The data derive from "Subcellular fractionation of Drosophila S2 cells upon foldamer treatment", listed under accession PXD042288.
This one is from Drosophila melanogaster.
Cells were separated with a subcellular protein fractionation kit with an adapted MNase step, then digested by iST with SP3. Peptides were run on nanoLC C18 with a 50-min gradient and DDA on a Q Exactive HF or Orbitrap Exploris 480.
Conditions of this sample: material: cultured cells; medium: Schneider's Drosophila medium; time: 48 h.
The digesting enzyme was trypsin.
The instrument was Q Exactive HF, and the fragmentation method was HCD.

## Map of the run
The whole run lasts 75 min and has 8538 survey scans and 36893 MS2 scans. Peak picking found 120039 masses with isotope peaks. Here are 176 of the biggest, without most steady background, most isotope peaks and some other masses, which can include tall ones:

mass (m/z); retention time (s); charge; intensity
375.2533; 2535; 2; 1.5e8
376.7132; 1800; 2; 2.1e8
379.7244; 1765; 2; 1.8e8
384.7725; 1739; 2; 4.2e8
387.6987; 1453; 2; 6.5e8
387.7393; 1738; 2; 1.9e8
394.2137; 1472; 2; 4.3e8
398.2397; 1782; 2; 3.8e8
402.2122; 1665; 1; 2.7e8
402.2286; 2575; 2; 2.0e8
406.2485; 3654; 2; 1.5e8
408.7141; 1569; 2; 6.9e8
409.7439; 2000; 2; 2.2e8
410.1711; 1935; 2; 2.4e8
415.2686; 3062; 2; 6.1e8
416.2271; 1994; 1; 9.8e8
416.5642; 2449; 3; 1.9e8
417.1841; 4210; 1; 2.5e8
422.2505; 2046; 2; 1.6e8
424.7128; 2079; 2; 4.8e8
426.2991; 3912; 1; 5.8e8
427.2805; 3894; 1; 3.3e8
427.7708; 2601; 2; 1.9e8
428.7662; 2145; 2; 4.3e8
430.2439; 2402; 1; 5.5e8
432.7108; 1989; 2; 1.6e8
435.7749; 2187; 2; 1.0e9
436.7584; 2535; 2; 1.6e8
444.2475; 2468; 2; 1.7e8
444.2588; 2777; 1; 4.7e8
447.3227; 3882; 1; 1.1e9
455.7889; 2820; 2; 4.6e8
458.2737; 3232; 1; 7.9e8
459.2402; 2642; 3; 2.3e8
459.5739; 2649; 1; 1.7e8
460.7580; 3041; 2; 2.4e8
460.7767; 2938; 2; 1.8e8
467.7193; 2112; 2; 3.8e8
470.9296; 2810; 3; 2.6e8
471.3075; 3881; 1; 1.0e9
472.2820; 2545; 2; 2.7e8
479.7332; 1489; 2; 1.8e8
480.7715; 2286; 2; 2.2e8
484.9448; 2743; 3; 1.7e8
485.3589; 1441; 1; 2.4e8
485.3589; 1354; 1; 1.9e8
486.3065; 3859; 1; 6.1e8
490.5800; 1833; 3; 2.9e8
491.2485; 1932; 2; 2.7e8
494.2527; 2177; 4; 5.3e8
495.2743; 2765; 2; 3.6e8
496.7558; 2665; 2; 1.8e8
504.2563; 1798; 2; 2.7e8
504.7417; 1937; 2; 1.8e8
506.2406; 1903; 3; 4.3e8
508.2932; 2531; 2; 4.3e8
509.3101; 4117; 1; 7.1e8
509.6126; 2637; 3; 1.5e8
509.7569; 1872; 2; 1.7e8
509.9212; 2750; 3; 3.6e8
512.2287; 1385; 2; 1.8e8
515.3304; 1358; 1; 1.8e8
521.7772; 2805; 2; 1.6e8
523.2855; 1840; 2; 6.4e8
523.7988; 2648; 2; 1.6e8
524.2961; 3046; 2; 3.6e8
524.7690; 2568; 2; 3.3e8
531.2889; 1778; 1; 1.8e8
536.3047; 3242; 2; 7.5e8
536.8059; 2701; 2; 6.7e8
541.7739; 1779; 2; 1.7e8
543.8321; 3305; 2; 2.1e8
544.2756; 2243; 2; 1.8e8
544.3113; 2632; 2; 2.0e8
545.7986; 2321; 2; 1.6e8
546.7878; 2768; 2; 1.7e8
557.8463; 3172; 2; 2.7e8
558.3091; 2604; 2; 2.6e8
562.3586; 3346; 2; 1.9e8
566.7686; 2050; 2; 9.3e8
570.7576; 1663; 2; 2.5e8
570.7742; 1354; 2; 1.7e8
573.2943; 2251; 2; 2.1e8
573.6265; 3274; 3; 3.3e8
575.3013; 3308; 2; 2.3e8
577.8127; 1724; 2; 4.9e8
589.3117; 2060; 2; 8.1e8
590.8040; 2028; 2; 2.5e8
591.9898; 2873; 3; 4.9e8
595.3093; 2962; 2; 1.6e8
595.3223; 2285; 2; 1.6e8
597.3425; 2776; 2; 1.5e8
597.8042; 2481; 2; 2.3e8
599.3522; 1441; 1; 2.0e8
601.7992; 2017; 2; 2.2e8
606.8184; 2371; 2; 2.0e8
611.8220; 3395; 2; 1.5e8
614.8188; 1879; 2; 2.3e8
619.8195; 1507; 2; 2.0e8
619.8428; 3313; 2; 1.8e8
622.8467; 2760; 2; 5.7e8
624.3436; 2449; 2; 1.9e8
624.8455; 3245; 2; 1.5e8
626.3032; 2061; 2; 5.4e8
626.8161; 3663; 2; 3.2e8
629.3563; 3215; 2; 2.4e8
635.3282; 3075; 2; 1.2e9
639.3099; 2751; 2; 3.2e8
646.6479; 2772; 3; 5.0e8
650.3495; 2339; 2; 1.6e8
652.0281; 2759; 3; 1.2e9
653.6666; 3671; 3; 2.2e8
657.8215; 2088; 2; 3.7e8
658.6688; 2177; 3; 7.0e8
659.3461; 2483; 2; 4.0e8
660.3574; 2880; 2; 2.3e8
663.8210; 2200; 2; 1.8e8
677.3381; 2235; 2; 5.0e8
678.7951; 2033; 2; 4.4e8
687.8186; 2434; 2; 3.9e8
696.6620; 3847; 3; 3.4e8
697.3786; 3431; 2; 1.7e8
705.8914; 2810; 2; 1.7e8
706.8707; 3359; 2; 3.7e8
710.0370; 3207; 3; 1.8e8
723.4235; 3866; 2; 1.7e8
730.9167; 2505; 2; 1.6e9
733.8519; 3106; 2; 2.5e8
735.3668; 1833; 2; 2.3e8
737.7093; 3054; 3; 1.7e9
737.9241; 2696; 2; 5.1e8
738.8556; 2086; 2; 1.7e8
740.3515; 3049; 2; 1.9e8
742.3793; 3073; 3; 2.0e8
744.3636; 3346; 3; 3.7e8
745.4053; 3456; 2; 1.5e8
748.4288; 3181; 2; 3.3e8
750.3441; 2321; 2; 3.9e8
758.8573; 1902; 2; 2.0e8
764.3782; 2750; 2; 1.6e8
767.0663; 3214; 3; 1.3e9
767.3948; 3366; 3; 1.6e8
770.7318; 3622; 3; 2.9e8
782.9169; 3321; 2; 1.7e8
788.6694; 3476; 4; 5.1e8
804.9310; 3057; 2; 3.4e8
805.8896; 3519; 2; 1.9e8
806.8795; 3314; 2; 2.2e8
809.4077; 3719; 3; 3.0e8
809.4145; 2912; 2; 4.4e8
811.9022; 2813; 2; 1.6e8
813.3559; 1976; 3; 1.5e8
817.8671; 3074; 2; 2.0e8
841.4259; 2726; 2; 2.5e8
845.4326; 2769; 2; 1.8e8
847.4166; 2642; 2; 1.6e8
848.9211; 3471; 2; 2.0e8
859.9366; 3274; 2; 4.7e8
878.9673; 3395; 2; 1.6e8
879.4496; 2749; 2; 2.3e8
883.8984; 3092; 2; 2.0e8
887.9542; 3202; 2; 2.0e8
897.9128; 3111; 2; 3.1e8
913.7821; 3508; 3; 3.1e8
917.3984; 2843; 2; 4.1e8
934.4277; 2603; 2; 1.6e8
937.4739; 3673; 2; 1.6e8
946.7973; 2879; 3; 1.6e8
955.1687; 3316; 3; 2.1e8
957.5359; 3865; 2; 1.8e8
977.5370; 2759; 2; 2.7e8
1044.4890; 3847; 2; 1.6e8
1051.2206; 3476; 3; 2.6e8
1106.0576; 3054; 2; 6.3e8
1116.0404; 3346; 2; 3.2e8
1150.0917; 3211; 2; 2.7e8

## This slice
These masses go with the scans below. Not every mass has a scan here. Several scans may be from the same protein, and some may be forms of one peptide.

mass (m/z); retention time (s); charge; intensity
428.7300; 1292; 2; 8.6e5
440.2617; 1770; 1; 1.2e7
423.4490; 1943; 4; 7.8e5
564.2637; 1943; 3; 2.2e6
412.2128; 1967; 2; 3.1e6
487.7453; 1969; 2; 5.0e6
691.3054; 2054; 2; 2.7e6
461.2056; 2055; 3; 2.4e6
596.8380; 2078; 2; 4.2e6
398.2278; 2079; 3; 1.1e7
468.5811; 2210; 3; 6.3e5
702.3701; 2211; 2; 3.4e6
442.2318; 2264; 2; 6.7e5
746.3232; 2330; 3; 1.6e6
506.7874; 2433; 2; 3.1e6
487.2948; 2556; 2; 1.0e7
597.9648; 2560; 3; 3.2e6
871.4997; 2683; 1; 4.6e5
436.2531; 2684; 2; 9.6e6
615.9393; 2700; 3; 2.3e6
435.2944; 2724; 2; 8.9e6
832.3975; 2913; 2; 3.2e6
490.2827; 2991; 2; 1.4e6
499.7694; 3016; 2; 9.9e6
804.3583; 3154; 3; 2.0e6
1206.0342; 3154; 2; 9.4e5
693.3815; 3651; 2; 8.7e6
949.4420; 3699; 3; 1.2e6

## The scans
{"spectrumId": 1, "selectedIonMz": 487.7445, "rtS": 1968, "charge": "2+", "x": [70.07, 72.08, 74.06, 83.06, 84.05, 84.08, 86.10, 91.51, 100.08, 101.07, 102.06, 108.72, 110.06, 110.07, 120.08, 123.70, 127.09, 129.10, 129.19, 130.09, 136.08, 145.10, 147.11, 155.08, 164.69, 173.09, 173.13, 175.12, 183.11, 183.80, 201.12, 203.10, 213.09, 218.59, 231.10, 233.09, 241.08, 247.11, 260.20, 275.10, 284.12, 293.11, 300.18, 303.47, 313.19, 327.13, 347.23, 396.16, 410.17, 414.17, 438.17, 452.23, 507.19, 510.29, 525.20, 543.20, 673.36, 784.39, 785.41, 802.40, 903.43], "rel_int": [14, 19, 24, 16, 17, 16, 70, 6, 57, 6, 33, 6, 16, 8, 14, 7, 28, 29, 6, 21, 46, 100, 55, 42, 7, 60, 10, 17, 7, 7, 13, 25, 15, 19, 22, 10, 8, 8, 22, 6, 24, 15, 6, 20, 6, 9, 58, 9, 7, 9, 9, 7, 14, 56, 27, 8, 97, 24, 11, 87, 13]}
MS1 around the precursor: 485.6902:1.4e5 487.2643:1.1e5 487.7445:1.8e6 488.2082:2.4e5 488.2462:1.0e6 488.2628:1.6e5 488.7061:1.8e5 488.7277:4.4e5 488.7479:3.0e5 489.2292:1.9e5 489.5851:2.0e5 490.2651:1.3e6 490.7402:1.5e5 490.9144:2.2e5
Hits:
1) ATEYYSIK: very strong
Source protein: TEP1-F (Tep4, M9PDR0)
Matched peaks: 147.11: y(1), 260.20: y(2), 347.23: y(3), 510.29: y(4), 673.36: y(5), 802.40: y(6), 452.23: y(7)²⁺, 173.09: b(2), 129.10: y(1)-H2O, 130.09: y(1)-NH3, 784.39: y(6)-H2O, 155.08: b(2)-H2O, 284.12: b(3)-H2O, 145.10: a(2), 173.13: internal-SI-CO, 183.11: internal-SI-H2O, 201.12: internal-SI, 203.10: internal-TE-CO, 213.09: internal-TE-H2O, 231.10: internal-TE, 275.10: internal-EY-H2O, 293.11: internal-EY, 327.13: internal-YY, 396.16: internal-YYS-H2O, 414.17: internal-YYS, 74.06: immonium T, 84.05: immonium E-H2O, 84.08: immonium K-NH3, 86.10: immonium L/I, 102.06: immonium E, 136.08: immonium Y

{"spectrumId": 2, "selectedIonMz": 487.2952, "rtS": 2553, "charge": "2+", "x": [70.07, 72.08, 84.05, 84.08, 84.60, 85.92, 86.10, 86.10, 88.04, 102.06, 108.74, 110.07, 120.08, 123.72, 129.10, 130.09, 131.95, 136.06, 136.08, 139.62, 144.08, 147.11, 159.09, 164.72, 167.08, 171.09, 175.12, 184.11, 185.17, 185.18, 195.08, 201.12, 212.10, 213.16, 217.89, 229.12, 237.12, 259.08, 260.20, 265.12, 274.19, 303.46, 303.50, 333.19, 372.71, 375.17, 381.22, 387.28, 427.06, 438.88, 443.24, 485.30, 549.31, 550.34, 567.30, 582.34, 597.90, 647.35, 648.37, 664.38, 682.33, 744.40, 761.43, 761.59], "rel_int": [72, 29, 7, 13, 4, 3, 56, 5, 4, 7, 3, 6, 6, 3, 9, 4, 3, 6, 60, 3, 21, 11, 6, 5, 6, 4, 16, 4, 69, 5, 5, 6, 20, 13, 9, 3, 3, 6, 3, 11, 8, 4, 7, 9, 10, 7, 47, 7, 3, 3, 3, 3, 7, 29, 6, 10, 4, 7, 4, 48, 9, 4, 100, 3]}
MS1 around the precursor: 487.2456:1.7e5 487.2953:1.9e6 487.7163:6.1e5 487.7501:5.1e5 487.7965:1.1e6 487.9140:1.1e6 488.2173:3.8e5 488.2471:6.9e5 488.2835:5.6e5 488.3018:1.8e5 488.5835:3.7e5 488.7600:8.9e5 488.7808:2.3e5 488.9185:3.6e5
Hits:
1) LVPNYLVR: very strong
Source protein: TEP1-F (Tep4, M9PDR0)
Matched peaks: 175.12: y(1), 274.19: y(2), 387.28: y(3), 550.34: y(4), 664.38: y(5), 761.43: y(6), 381.22: y(6)²⁺, 213.16: b(2), 647.35: y(5)-NH3, 744.40: y(6)-NH3, 372.71: y(6)-NH3²⁺, 185.17: a(2), 184.11: internal-PN-CO, 212.10: internal-PN, 375.17: internal-PNY, 70.07: immonium P, 72.08: immonium V, 86.10: immonium L/I, 136.08: immonium Y

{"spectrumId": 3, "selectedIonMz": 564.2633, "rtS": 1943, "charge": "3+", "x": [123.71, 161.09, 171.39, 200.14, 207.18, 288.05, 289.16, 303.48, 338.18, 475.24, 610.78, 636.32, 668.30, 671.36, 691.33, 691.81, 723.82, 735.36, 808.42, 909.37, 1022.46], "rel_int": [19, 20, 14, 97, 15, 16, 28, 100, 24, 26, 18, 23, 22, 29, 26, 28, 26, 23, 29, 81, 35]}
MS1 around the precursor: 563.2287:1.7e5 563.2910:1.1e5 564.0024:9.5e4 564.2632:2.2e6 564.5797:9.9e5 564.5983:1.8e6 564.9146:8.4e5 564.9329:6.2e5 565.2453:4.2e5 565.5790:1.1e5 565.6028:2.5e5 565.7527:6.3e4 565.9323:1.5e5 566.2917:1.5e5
Hits:
1) NLQDGYQHM[Oxidation]LHYR: strong
Source protein: TEP1-F (Tep4, M9PDR0)
Matched peaks: 338.18: y(2), 475.24: y(3), 735.36: y(5), 610.78: y(9)²⁺, 668.30: y(10)²⁺, 671.36: y(5)-CH4SO, 723.82: y(11)-NH3²⁺, 200.14: a(2)

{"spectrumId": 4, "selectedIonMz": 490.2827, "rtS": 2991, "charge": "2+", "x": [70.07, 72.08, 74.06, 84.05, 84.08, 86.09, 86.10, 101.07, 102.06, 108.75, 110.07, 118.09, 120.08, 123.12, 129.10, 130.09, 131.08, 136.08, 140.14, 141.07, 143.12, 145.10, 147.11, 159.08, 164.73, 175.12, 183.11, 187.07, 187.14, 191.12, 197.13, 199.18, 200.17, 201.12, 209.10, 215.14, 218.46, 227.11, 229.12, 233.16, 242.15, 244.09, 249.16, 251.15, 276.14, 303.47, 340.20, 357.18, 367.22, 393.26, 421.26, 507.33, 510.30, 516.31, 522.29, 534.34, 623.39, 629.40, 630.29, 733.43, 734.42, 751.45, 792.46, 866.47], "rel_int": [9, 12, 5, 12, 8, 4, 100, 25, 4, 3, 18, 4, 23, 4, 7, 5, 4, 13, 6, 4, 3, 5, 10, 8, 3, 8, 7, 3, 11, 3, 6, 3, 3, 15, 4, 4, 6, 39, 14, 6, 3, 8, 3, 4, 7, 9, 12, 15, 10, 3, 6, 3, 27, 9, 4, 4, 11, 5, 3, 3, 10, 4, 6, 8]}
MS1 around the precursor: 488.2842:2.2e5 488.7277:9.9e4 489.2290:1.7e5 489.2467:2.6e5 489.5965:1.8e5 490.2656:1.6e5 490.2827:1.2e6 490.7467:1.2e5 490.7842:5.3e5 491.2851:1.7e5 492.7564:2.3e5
Hits:
1) LDQLGLLHA: very strong
Source protein: IP12392p (Dmel\CG31436, Q8IMT3)
Matched peaks: 227.11: y(2), 340.20: y(3), 510.30: y(5), 623.39: y(6), 751.45: y(7), 866.47: y(8), 229.12: b(2), 357.18: b(3), 209.10: y(2)-H2O, 734.42: y(7)-NH3, 201.12: a(2), 242.15: internal-QL, 244.09: internal-DQ, 251.15: internal-LH, 421.26: internal-GLLH, 84.05: immonium Q-NH3, 86.10: immonium L/I, 101.07: immonium Q, 110.07: immonium H

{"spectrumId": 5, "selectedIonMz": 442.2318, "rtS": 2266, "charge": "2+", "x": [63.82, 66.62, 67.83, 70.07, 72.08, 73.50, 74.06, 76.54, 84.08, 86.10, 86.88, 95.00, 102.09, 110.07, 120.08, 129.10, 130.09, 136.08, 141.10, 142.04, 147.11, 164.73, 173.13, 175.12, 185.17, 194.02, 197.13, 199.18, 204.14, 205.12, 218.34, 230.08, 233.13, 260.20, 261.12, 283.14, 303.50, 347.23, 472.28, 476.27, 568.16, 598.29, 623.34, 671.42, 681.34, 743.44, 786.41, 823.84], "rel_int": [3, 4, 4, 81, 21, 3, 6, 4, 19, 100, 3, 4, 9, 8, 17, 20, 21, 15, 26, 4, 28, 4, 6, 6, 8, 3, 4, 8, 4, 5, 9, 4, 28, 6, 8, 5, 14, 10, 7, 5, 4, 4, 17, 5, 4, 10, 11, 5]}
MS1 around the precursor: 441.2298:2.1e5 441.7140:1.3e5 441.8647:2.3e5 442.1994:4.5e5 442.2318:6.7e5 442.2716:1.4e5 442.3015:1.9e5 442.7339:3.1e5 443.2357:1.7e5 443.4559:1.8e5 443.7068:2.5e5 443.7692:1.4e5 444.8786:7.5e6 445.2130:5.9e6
Hits:
1) PYFESIK: very strong
Source protein: IP12392p (Dmel\CG31436, Q8IMT3)
Matched peaks: 147.11: y(1), 260.20: y(2), 347.23: y(3), 476.27: y(4), 623.34: y(5), 786.41: y(6), 261.12: b(2), 129.10: y(1)-H2O, 130.09: y(1)-NH3, 233.13: a(2), 70.07: immonium P, 84.08: immonium K-NH3, 86.10: immonium L/I, 120.08: immonium F, 136.08: immonium Y

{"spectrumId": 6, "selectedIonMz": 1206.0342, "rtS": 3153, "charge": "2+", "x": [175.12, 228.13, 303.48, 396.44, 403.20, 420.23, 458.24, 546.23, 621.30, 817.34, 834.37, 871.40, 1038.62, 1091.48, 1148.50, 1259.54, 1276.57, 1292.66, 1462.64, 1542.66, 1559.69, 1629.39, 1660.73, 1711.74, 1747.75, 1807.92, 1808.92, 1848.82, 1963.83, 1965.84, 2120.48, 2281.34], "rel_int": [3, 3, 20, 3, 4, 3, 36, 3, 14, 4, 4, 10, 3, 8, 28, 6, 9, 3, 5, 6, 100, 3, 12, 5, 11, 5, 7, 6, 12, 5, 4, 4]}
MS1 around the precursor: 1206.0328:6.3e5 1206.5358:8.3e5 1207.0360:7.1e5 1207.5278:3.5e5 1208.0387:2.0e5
Hits:
1) LNGYDTSTPWQGGYSYYPGER: very strong
Source protein: TEP1-F (Tep4, M9PDR0)
Matched peaks: 175.12: y(1), 458.24: y(4), 621.30: y(5), 871.40: y(7), 1091.48: y(9), 1148.50: y(10), 1276.57: y(11), 1462.64: y(12), 1559.69: y(13), 1660.73: y(14), 1747.75: y(15), 1848.82: y(16), 1963.83: y(17), 228.13: b(2), 1259.54: y(11)-NH3, 1542.66: y(13)-NH3, 834.37: b(8)-H2O

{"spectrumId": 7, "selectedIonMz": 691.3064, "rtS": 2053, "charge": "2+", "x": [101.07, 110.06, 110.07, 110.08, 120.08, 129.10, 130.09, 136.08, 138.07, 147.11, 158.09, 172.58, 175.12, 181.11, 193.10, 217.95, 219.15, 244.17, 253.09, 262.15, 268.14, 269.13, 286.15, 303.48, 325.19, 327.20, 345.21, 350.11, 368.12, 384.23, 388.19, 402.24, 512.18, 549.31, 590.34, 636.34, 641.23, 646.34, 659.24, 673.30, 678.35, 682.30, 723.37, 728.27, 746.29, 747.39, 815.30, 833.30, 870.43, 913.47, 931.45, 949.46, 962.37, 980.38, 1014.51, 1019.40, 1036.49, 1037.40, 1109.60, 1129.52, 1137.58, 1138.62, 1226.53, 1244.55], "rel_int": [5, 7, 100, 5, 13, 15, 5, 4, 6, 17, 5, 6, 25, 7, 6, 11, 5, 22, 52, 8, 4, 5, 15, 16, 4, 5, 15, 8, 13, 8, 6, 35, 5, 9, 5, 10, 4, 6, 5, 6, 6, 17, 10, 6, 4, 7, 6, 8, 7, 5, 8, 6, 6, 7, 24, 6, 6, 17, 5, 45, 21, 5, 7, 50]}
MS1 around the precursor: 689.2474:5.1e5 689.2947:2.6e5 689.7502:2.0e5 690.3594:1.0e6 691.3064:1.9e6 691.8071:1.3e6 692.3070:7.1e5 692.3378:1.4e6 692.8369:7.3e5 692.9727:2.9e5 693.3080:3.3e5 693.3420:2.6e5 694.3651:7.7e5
Hits:
1) HDDGSFSSFGPTK: very strong
Source protein: TEP1-F (Tep4, M9PDR0)
Matched peaks: 147.11: y(1), 345.21: y(3), 402.24: y(4), 549.31: y(5), 636.34: y(6), 723.37: y(7), 870.43: y(8), 1014.51: y(10), 1129.52: y(11), 1244.55: y(12), 253.09: b(2), 368.12: b(3), 512.18: b(5), 659.24: b(6), 746.29: b(7), 833.30: b(8), 980.38: b(9), 1037.40: b(10), 129.10: y(1)-H2O, 130.09: y(1)-NH3, 327.20: y(3)-H2O, 384.23: y(4)-H2O, 1226.53: y(12)-H2O, 350.11: b(3)-H2O, 641.23: b(6)-H2O, 728.27: b(7)-H2O, 815.30: b(8)-H2O, 962.37: b(9)-H2O, 1019.40: b(10)-H2O, 682.30: parent-H2O²⁺, 110.07: immonium H, 120.08: immonium F

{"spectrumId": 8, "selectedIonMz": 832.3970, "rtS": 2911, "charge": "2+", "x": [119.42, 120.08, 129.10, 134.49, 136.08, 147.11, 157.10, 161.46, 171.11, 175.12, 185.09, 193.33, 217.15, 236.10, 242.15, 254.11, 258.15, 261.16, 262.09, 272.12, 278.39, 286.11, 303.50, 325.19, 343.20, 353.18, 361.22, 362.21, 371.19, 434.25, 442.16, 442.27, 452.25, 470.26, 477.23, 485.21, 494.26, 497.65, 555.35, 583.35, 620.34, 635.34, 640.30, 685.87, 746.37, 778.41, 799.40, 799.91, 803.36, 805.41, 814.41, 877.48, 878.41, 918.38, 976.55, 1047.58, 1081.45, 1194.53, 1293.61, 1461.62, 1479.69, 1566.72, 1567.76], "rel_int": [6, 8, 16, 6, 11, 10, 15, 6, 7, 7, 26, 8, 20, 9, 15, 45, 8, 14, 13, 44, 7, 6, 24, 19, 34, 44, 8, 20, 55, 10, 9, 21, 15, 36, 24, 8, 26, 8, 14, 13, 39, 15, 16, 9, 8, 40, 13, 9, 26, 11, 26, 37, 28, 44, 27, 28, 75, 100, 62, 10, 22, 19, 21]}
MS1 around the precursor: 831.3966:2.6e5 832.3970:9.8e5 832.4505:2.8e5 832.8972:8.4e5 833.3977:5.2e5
Hits:
1) PSSVVLYDYYDTNK: very strong
Source protein: TEP1-F (Tep4, M9PDR0)
Matched peaks: 147.11: y(1), 261.16: y(2), 362.21: y(3), 477.23: y(4), 640.30: y(5), 803.36: y(6), 918.38: y(7), 1081.45: y(8), 1194.53: y(9), 1293.61: y(10), 1479.69: y(12), 1566.72: y(13), 185.09: b(2), 272.12: b(3), 371.19: b(4), 470.26: b(5), 583.35: b(6), 129.10: y(1)-H2O, 254.11: b(3)-H2O, 353.18: b(4)-H2O, 452.25: b(5)-H2O, 157.10: a(2), 343.20: a(4), 442.27: a(5), 555.35: a(6), 442.16: internal-YDY, 136.08: immonium Y

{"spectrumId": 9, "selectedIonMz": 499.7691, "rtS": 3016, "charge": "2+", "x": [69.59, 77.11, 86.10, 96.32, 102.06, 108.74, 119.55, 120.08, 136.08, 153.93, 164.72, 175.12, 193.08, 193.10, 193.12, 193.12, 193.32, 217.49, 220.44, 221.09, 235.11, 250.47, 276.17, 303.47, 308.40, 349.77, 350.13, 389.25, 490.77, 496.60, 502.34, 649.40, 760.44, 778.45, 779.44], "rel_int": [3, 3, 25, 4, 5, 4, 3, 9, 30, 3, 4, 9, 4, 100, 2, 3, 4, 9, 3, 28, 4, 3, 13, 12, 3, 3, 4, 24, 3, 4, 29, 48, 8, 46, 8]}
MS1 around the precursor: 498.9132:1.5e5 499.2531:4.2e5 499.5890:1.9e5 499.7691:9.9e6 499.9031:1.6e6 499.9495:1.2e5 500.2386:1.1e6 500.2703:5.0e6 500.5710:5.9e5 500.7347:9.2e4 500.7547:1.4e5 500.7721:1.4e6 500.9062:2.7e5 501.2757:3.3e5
Hits:
1) GYEFLLTR: very strong
Source protein: TEP1-F (Tep4, M9PDR0)
Matched peaks: 175.12: y(1), 276.17: y(2), 389.25: y(3), 502.34: y(4), 649.40: y(5), 778.45: y(6), 221.09: b(2), 350.13: b(3), 760.44: y(6)-H2O, 193.10: a(2), 86.10: immonium L/I, 102.06: immonium E, 120.08: immonium F, 136.08: immonium Y

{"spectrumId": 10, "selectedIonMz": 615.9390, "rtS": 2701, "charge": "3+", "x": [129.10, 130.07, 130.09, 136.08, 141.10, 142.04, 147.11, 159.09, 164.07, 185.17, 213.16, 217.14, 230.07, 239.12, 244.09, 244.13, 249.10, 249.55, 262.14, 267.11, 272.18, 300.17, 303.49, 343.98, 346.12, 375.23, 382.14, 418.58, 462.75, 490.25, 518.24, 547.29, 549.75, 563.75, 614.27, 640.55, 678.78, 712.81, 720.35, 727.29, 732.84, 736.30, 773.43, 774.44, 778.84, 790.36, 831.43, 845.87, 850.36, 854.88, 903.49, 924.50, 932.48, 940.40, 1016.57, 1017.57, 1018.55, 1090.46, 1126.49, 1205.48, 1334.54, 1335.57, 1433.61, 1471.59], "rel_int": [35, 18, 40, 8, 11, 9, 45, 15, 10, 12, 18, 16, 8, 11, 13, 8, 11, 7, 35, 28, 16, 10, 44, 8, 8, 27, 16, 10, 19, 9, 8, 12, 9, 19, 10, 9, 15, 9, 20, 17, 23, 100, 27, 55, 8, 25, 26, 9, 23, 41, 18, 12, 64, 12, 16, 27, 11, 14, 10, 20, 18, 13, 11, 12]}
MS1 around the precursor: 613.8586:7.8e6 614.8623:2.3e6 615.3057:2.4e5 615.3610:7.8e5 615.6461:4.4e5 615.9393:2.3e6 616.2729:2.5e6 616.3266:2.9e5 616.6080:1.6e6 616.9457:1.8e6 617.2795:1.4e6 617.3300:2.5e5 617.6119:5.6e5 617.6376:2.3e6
Hits:
1) HEDDRTWWTEDLDK: very strong
Source protein: TEP1-F (Tep4, M9PDR0)
Matched peaks: 147.11: y(1), 262.14: y(2), 375.23: y(3), 490.25: y(4), 720.35: y(6), 732.84: y(11)²⁺, 790.36: y(12)²⁺, 854.88: y(13)²⁺, 267.11: b(2), 382.14: b(3), 940.40: b(7), 1126.49: b(8), 563.75: b(8)²⁺, 614.27: b(9)²⁺, 678.78: b(10)²⁺, 1471.59: b(11), 736.30: b(11)²⁺, 850.36: b(13)²⁺, 129.10: y(1)-H2O, 130.09: y(1)-NH3, 244.13: y(2)-H2O, 845.87: y(13)-H2O²⁺, 249.10: b(2)-H2O, 727.29: b(11)-H2O²⁺, 239.12: a(2), 346.12: internal-TED, 159.09: immonium W

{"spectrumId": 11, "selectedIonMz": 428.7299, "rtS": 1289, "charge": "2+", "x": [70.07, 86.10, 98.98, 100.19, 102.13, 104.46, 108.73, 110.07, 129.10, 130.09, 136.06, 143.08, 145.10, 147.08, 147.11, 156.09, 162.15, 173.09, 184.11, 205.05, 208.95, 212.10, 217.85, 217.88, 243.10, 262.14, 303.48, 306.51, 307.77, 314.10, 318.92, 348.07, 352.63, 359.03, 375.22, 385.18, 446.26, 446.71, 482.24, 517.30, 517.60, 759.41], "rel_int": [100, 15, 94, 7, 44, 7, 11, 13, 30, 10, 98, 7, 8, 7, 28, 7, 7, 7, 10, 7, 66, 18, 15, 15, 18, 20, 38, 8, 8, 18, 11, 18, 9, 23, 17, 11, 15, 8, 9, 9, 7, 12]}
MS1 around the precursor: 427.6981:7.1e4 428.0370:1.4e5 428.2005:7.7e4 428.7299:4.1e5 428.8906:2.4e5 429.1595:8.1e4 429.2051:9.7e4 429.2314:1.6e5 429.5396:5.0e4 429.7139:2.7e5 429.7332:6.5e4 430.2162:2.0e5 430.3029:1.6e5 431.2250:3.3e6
Hits:
1) PNQAAIDK: very strong
Source protein: TEP1-F (Tep4, M9PDR0)
Matched peaks: 147.11: y(1), 262.14: y(2), 375.22: y(3), 446.26: y(4), 517.30: y(5), 759.41: y(7), 212.10: b(2), 482.24: b(5), 129.10: y(1)-H2O, 130.09: y(1)-NH3, 184.11: a(2), 70.07: immonium P, 86.10: immonium L/I

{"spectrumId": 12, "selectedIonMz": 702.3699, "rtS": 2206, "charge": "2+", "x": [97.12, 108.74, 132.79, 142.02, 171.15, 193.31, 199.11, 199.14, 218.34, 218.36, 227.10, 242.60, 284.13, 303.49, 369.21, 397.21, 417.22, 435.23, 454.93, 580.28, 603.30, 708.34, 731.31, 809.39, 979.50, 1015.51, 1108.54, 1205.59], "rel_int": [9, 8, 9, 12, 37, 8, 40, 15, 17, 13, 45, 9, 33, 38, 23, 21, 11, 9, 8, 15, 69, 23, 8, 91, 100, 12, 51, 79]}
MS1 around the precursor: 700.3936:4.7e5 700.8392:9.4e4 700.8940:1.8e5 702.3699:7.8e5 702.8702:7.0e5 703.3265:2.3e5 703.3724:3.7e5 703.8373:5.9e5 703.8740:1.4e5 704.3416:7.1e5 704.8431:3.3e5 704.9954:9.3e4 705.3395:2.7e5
Hits:
1) VVPEGITQYQNR: very strong
Source protein: TEP1-F (Tep4, M9PDR0)
Matched peaks: 417.22: y(3), 580.28: y(4), 708.34: y(5), 809.39: y(6), 979.50: y(8), 1108.54: y(9), 1205.59: y(10), 603.30: y(10)²⁺, 199.14: b(2), 171.15: a(2), 199.11: internal-PE-CO, 227.10: internal-PE, 284.13: internal-PEG, 397.21: internal-PEGI

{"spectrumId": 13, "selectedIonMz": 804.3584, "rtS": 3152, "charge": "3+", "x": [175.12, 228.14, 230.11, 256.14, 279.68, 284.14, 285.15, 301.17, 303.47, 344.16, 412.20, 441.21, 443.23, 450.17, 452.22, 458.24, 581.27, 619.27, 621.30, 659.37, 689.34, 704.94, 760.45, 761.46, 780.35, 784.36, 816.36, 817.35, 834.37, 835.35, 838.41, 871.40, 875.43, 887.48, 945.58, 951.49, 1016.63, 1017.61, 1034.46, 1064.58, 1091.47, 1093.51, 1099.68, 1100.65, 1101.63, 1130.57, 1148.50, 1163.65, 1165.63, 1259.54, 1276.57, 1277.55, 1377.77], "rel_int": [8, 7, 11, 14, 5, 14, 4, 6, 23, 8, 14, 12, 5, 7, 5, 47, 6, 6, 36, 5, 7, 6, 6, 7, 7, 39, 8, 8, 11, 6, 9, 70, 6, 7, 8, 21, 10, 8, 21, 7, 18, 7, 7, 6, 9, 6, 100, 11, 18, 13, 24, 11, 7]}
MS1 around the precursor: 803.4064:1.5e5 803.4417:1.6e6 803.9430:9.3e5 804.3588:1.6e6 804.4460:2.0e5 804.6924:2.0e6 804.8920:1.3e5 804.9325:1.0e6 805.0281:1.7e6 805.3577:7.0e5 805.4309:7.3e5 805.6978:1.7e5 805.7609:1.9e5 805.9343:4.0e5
Same neutral mass as scan 6, in a different charge state and at about the same time. Recurring here: scan 6's b(2), y(1), y(4), y(5), y(7), y(9), y(10) and y(11).
Hits:
1) LNGYDTSTPWQGGYSYYPGER: very strong
Source protein: TEP1-F (Tep4, M9PDR0)
Matched peaks: 175.12: y(1), 458.24: y(4), 621.30: y(5), 784.36: y(6), 871.40: y(7), 1034.46: y(8), 1091.47: y(9), 1148.50: y(10), 1276.57: y(11), 780.35: y(13)²⁺, 228.14: b(2), 285.15: b(3), 344.16: y(3)-NH3, 441.21: y(4)-NH3, 1259.54: y(11)-NH3, 834.37: b(8)-H2O, 835.35: b(8)-NH3, 256.14: internal-PW-CO, 284.14: internal-PW, 412.20: internal-PWQ, 450.17: internal-NGYD

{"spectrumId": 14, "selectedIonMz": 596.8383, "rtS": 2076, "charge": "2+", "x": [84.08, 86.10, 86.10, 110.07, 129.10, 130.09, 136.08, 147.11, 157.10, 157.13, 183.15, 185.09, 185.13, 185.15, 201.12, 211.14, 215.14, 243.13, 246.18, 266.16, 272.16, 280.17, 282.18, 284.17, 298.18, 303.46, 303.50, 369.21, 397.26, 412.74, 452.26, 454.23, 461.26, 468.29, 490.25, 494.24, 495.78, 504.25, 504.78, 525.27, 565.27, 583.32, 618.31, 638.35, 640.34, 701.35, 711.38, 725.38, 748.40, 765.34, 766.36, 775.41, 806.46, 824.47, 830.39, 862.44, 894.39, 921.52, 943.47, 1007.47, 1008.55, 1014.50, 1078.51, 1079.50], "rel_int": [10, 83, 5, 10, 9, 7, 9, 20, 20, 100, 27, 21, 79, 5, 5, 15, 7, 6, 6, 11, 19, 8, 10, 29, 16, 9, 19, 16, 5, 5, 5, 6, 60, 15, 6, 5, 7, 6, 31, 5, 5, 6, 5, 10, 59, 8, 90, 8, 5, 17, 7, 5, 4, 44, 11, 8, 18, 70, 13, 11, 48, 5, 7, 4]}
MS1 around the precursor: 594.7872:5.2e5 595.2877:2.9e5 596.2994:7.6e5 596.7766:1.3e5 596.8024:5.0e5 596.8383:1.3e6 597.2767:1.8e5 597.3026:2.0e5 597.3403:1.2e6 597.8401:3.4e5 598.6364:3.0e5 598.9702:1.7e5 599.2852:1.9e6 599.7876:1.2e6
Hits:
1) AISPLAGDAIHK: very strong
Source protein: TEP1-F (Tep4, M9PDR0)
Matched peaks: 147.11: y(1), 284.17: y(2), 397.26: y(3), 468.29: y(4), 583.32: y(5), 640.34: y(6), 711.38: y(7), 824.47: y(8), 412.74: y(8)²⁺, 921.52: y(9), 461.26: y(9)²⁺, 1008.55: y(10), 504.78: y(10)²⁺, 185.13: b(2), 272.16: b(3), 369.21: b(4), 725.38: b(8), 129.10: y(1)-H2O, 130.09: y(1)-NH3, 266.16: y(2)-H2O, 452.26: y(9)-H2O²⁺, 495.78: y(10)-H2O²⁺, 157.13: a(2), 157.10: internal-SP-CO, 183.15: internal-PL-CO, 185.09: internal-SP, 201.12: internal-IS, 211.14: internal-PL, 280.17: internal-ISP-H2O, 282.18: internal-PLA, 298.18: internal-ISP, 454.23: internal-PLAGD, 525.27: internal-PLAGDA, 84.08: immonium K-NH3, 86.10: immonium L/I, 110.07: immonium H

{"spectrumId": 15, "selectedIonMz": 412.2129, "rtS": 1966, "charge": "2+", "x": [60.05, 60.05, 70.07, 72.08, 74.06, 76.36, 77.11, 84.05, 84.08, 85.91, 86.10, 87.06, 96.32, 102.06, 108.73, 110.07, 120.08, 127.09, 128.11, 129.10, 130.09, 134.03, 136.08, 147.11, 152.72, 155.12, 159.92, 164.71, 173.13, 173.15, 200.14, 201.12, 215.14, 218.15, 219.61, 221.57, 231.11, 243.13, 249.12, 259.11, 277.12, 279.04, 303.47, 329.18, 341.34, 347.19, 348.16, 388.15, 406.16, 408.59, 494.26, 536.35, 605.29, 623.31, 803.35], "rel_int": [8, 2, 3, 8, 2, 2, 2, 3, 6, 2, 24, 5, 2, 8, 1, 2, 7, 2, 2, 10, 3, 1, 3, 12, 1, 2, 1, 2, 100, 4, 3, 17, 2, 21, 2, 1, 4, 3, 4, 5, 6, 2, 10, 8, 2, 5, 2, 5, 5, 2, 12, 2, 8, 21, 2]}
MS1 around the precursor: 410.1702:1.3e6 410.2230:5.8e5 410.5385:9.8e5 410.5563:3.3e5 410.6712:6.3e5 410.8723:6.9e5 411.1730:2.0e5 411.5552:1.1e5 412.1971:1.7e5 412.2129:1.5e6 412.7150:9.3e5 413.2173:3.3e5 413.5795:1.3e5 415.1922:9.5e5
Hits:
1) SLEFEAK: very strong
Source protein: TEP1-F (Tep4, M9PDR0)
Matched peaks: 147.11: y(1), 218.15: y(2), 347.19: y(3), 494.26: y(4), 623.31: y(5), 201.12: b(2), 129.10: y(1)-H2O, 130.09: y(1)-NH3, 200.14: y(2)-H2O, 329.18: y(3)-H2O, 605.29: y(5)-H2O, 60.05: a(1), 173.13: a(2), 215.14: internal-LE-CO, 243.13: internal-LE, 249.12: internal-EF-CO, 259.11: internal-EF-H2O, 277.12: internal-EF, 348.16: internal-FEA, 388.15: internal-EFE-H2O, 406.16: internal-EFE, 84.05: immonium E-H2O, 84.08: immonium K-NH3, 86.10: immonium L/I, 102.06: immonium E, 120.08: immonium F

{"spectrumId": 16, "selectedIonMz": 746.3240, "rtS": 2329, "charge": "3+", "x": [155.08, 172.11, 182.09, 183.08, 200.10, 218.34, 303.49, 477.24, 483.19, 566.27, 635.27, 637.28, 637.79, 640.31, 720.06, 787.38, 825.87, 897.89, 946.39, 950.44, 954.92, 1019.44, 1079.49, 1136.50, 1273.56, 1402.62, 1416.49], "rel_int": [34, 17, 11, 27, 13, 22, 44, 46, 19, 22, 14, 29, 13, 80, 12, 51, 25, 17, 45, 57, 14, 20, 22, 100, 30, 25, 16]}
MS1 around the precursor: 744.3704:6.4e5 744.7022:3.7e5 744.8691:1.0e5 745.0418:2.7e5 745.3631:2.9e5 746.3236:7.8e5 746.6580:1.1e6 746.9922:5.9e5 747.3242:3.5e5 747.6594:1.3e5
Hits:
1) QAENGSFTEHGEYFYSSQR: very strong
Source protein: TEP1-F (Tep4, M9PDR0)
Matched peaks: 477.24: y(4), 640.31: y(5), 787.38: y(6), 950.44: y(7), 1079.49: y(8), 1136.50: y(9), 1273.56: y(10), 637.28: y(10)²⁺, 1402.62: y(11), 825.87: y(13)²⁺, 897.89: y(15)²⁺, 954.92: y(16)²⁺, 1019.44: y(17)²⁺, 200.10: b(2), 182.09: b(2)-H2O, 183.08: b(2)-NH3, 483.19: b(5)-NH3, 946.39: b(9)-H2O, 635.27: b(12)-H2O²⁺, 172.11: a(2)

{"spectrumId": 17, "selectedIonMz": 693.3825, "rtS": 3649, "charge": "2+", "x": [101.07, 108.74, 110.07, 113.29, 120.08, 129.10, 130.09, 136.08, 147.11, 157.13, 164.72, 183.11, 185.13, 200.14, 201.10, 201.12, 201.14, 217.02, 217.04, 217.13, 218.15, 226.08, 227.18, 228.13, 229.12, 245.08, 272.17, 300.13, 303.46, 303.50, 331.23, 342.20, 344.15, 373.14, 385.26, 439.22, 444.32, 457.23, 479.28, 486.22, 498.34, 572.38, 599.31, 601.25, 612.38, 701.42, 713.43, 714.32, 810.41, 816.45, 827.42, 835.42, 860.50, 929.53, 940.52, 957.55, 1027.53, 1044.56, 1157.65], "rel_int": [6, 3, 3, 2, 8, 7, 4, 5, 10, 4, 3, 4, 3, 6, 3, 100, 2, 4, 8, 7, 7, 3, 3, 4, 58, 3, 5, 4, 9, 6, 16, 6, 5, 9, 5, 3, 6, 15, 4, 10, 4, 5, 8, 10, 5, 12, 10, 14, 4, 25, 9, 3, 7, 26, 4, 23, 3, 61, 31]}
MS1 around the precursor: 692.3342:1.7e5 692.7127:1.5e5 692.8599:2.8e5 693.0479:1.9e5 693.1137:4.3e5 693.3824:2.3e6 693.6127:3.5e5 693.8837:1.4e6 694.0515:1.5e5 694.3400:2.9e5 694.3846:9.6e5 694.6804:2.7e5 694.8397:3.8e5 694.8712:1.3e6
Hits:
1) DIIDLDEQILAK: very strong
Source protein: TEP1-F (Tep4, M9PDR0)
Matched peaks: 147.11: y(1), 218.15: y(2), 331.23: y(3), 444.32: y(4), 572.38: y(5), 701.42: y(6), 816.45: y(7), 929.53: y(8), 1044.56: y(9), 1157.65: y(10), 229.12: b(2), 342.20: b(3), 457.23: b(4), 129.10: y(1)-H2O, 130.09: y(1)-NH3, 200.14: y(2)-H2O, 1027.53: y(9)-NH3, 439.22: b(4)-H2O, 201.12: a(2), 157.13: internal-LA-CO, 185.13: internal-LA, 227.18: internal-II, 245.08: internal-DE, 344.15: internal-DLD, 373.14: internal-DEQ, 486.22: internal-LDEQ, 101.07: immonium Q, 201.14: y(2)-H2O M+1

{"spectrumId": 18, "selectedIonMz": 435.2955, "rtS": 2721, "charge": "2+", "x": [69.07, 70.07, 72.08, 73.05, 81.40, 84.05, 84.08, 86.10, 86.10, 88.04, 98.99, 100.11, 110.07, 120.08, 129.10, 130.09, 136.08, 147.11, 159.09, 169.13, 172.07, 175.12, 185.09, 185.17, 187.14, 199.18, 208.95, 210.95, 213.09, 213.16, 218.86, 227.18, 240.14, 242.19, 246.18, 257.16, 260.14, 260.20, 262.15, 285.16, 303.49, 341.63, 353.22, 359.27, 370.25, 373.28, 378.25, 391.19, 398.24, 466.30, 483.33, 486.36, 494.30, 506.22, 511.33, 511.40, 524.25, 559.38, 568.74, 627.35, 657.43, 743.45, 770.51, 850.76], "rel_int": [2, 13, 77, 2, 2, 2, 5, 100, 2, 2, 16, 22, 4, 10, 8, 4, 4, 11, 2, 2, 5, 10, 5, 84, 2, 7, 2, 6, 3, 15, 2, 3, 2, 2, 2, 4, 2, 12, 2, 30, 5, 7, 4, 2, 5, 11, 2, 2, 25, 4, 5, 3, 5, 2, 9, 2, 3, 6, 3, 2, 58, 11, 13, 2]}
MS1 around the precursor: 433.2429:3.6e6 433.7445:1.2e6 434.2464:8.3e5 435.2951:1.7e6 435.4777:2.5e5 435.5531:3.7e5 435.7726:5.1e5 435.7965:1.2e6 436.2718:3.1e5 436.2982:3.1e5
Hits:
1) VIGNILLK: very strong
Source protein: TEP1-F (Tep4, M9PDR0)
Matched peaks: 147.11: y(1), 260.20: y(2), 373.28: y(3), 486.36: y(4), 657.43: y(6), 770.51: y(7), 213.16: b(2), 129.10: y(1)-H2O, 130.09: y(1)-NH3, 185.17: a(2), 242.19: a(3), 172.07: internal-GN, 199.18: internal-IL-CO, 227.18: internal-IL, 285.16: internal-IGN, 398.24: internal-IGNI, 72.08: immonium V, 84.08: immonium K-NH3, 86.10: immonium L/I

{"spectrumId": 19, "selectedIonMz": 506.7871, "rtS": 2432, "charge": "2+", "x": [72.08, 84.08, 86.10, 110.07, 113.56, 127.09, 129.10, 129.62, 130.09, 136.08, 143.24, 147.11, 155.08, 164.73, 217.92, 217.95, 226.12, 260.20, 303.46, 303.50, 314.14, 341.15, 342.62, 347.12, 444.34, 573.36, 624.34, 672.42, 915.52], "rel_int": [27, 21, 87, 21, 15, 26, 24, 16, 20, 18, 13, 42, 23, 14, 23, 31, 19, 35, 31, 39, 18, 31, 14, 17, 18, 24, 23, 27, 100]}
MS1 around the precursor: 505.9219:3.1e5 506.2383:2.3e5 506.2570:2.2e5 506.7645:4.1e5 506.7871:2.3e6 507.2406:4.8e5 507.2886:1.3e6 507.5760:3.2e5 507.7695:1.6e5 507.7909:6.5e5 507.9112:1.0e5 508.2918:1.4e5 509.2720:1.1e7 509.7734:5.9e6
Hits:
1) PGADVALEIK: very strong
Source protein: TEP1-F (Tep4, M9PDR0)
Matched peaks: 147.11: y(1), 260.20: y(2), 573.36: y(5), 915.52: y(9), 155.08: b(2), 226.12: b(3), 341.15: b(4), 624.34: b(7), 129.10: y(1)-H2O, 130.09: y(1)-NH3, 127.09: a(2), 72.08: immonium V, 84.08: immonium K-NH3, 86.10: immonium L/I

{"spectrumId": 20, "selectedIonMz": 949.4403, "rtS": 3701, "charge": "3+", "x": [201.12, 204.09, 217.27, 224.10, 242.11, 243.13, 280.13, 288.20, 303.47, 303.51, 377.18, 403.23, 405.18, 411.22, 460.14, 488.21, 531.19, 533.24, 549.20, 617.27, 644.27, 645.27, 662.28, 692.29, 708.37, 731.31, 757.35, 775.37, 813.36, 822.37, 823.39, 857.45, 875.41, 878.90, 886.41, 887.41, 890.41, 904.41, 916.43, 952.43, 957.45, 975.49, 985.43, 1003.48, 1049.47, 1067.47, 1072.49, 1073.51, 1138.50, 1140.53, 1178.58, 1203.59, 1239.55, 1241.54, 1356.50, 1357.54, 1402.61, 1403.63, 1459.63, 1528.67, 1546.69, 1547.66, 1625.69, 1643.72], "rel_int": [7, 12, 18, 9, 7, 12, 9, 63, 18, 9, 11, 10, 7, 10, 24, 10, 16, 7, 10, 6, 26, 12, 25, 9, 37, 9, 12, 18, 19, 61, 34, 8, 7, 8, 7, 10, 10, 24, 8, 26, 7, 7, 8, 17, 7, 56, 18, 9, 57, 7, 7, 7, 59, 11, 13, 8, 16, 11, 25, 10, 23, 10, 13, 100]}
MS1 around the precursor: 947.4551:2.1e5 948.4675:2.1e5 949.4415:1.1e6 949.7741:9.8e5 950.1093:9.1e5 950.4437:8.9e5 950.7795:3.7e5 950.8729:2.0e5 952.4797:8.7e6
Hits:
1) ESNM[Oxidation]AILEVSLPSGYTADEDSFADIR: very strong
Source protein: TEP1-F (Tep4, M9PDR0)
Matched peaks: 288.20: y(2), 403.23: y(3), 708.37: y(6), 823.39: y(7), 952.43: y(8), 1067.47: y(9), 1138.50: y(10), 1239.55: y(11), 1402.61: y(12), 1459.63: y(13), 1546.69: y(14), 1643.72: y(15), 822.37: y(15)²⁺, 878.90: y(16)²⁺, 549.20: b(5), 662.28: b(6), 775.37: b(7), 904.41: b(8), 1003.48: b(9), 1203.59: b(11), 1528.67: y(14)-H2O, 1625.69: y(15)-H2O, 813.36: y(15)-H2O²⁺, 460.14: b(4)-H2O, 531.19: b(5)-H2O, 644.27: b(6)-H2O, 757.35: b(7)-H2O, 886.41: b(8)-H2O, 1072.49: b(10)-H2O, 201.12: internal-SL, 224.10: internal-PSG-H2O, 242.11: internal-PSG, 243.13: internal-LE, 405.18: internal-PSGY

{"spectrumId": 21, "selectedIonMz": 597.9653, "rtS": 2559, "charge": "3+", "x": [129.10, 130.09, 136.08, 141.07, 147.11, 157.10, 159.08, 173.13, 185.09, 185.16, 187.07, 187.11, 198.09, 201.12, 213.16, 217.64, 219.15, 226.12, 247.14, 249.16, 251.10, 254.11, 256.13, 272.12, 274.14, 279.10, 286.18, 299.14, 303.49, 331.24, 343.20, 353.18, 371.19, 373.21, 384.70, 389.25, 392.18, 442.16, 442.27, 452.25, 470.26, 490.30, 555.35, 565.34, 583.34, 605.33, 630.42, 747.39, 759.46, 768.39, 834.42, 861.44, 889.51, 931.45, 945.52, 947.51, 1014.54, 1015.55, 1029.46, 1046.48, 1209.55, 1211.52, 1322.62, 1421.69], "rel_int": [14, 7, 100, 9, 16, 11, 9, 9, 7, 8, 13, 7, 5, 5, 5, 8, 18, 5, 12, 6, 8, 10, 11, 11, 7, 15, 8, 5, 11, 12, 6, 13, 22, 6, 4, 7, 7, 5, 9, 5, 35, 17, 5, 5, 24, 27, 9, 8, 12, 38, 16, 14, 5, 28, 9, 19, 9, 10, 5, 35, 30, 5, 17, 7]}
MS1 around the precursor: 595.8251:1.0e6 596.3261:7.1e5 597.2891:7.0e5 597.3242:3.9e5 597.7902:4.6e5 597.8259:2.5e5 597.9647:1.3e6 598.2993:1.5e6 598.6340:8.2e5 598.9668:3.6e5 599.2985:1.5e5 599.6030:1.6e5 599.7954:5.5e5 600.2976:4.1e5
Relative to scan 8, the neutral mass is about 128.09 Da heavier. The peaks in common include that scan's b(2), b(3), b(4), b(5), b(6) and y(1). Moved by the same mass: that scan's y(2) to 389.25 (y(3) here), y(3) to 490.30 (y(4) here), y(4) to 605.33 (y(5) here), y(5) to 768.39 (y(6) here), y(6) to 931.45 (y(7) here).
Hits:
1) PSSVVLYDYYDTNKK: very strong
Source protein: TEP1-F (Tep4, M9PDR0)
Matched peaks: 147.11: y(1), 389.25: y(3), 490.30: y(4), 605.33: y(5), 768.39: y(6), 384.70: y(6)²⁺, 931.45: y(7), 1046.48: y(8), 1209.55: y(9), 1322.62: y(10), 1421.69: y(11), 185.09: b(2), 272.12: b(3), 371.19: b(4), 470.26: b(5), 583.34: b(6), 861.44: b(8), 129.10: y(1)-H2O, 130.09: y(1)-NH3, 1029.46: y(8)-NH3, 254.11: b(3)-H2O, 353.18: b(4)-H2O, 452.25: b(5)-H2O, 565.34: b(6)-H2O, 157.10: a(2), 343.20: a(4), 442.27: a(5), 555.35: a(6), 185.16: internal-VL-CO, 187.11: internal-SV, 213.16: internal-VL, 251.10: internal-YD-CO, 256.13: internal-SSV-H2O, 274.14: internal-SSV, 279.10: internal-YD, 286.18: internal-SVV, 373.21: internal-SSVV, 392.18: internal-LYD, 442.16: internal-YDY, 136.08: immonium Y

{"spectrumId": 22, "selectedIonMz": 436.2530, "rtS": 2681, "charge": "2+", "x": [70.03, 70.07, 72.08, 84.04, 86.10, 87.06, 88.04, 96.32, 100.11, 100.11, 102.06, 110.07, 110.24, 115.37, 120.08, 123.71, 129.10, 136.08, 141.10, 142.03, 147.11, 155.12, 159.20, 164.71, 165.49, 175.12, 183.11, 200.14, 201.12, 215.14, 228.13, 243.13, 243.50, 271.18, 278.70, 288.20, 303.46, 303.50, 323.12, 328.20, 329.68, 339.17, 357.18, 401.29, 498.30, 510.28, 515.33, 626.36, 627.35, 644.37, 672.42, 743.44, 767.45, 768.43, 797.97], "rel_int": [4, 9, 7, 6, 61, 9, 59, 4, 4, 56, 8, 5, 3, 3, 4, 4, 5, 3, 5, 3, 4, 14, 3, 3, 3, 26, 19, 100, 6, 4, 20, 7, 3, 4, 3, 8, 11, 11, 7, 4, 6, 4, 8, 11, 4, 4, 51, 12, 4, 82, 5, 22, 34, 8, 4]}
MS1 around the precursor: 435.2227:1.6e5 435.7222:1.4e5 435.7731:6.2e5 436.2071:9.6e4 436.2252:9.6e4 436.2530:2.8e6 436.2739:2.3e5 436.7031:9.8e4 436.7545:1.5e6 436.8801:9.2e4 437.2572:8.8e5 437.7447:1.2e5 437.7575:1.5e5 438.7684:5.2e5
Hits:
1) NLENLLR: very strong
Source protein: TEP1-F (Tep4, M9PDR0)
Matched peaks: 175.12: y(1), 288.20: y(2), 401.29: y(3), 515.33: y(4), 644.37: y(5), 228.13: b(2), 357.18: b(3), 271.18: y(2)-NH3, 498.30: y(4)-NH3, 626.36: y(5)-H2O, 627.35: y(5)-NH3, 339.17: b(3)-H2O, 87.06: a(1), 200.14: a(2), 215.14: internal-LE-CO, 243.13: internal-LE, 84.04: immonium E-H2O, 86.10: immonium L/I, 102.06: immonium E

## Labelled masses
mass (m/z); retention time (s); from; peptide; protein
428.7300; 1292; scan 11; PNQAAIDK; Tep4
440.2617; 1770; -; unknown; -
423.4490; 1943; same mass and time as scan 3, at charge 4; NLQDGYQHM[Oxidation]LHYR; Tep4
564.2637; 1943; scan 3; NLQDGYQHM[Oxidation]LHYR; Tep4
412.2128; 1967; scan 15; SLEFEAK; Tep4
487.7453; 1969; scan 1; ATEYYSIK; Tep4
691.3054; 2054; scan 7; HDDGSFSSFGPTK; Tep4
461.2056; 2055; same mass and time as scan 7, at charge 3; HDDGSFSSFGPTK; Tep4
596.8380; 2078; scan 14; AISPLAGDAIHK; Tep4
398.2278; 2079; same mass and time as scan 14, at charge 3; AISPLAGDAIHK; Tep4
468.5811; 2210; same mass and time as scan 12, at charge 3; VVPEGITQYQNR; Tep4
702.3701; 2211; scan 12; VVPEGITQYQNR; Tep4
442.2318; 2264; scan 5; PYFESIK; IP12392p (Q8IMT3)
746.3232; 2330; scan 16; QAENGSFTEHGEYFYSSQR; Tep4
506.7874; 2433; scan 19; PGADVALEIK; Tep4
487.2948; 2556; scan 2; LVPNYLVR; Tep4
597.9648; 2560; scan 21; PSSVVLYDYYDTNKK; Tep4
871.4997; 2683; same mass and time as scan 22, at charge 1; NLENLLR; Tep4
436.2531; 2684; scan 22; NLENLLR; Tep4
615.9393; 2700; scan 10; HEDDRTWWTEDLDK; Tep4
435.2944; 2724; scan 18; VIGNILLK; Tep4
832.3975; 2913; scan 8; PSSVVLYDYYDTNK; Tep4
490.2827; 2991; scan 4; LDQLGLLHA; IP12392p (Q8IMT3)
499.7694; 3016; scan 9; GYEFLLTR; Tep4
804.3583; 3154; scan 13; LNGYDTSTPWQGGYSYYPGER; Tep4
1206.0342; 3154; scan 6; LNGYDTSTPWQGGYSYYPGER; Tep4
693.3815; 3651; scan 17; DIIDLDEQILAK; Tep4
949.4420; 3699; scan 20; ESNM[Oxidation]AILEVSLPSGYTADEDSFADIR; Tep4

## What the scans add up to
- Scans 1, 2, 3, 6, 7, 8, 9, 10, 11, 12, 13, 14, 15, 16, 17, 18, 19, 20, 21 and 22: 19 peptides of TEP1-F (Tep4, M9PDR0). These scans cover residues 626-635, 669-689, 903-910, 913-924, 928-939, 985-991, 1004-1011, 1031-1056, 1083-1121, 1140-1147, 1193-1206, 1327-1333, 1388-1413 and 1460-1482 of its 1498 residues.
- Scans 4 and 5: 2 peptides of IP12392p (Dmel\CG31436, Q8IMT3). These scans cover residues 231-237 and 412-420 of its 420 residues.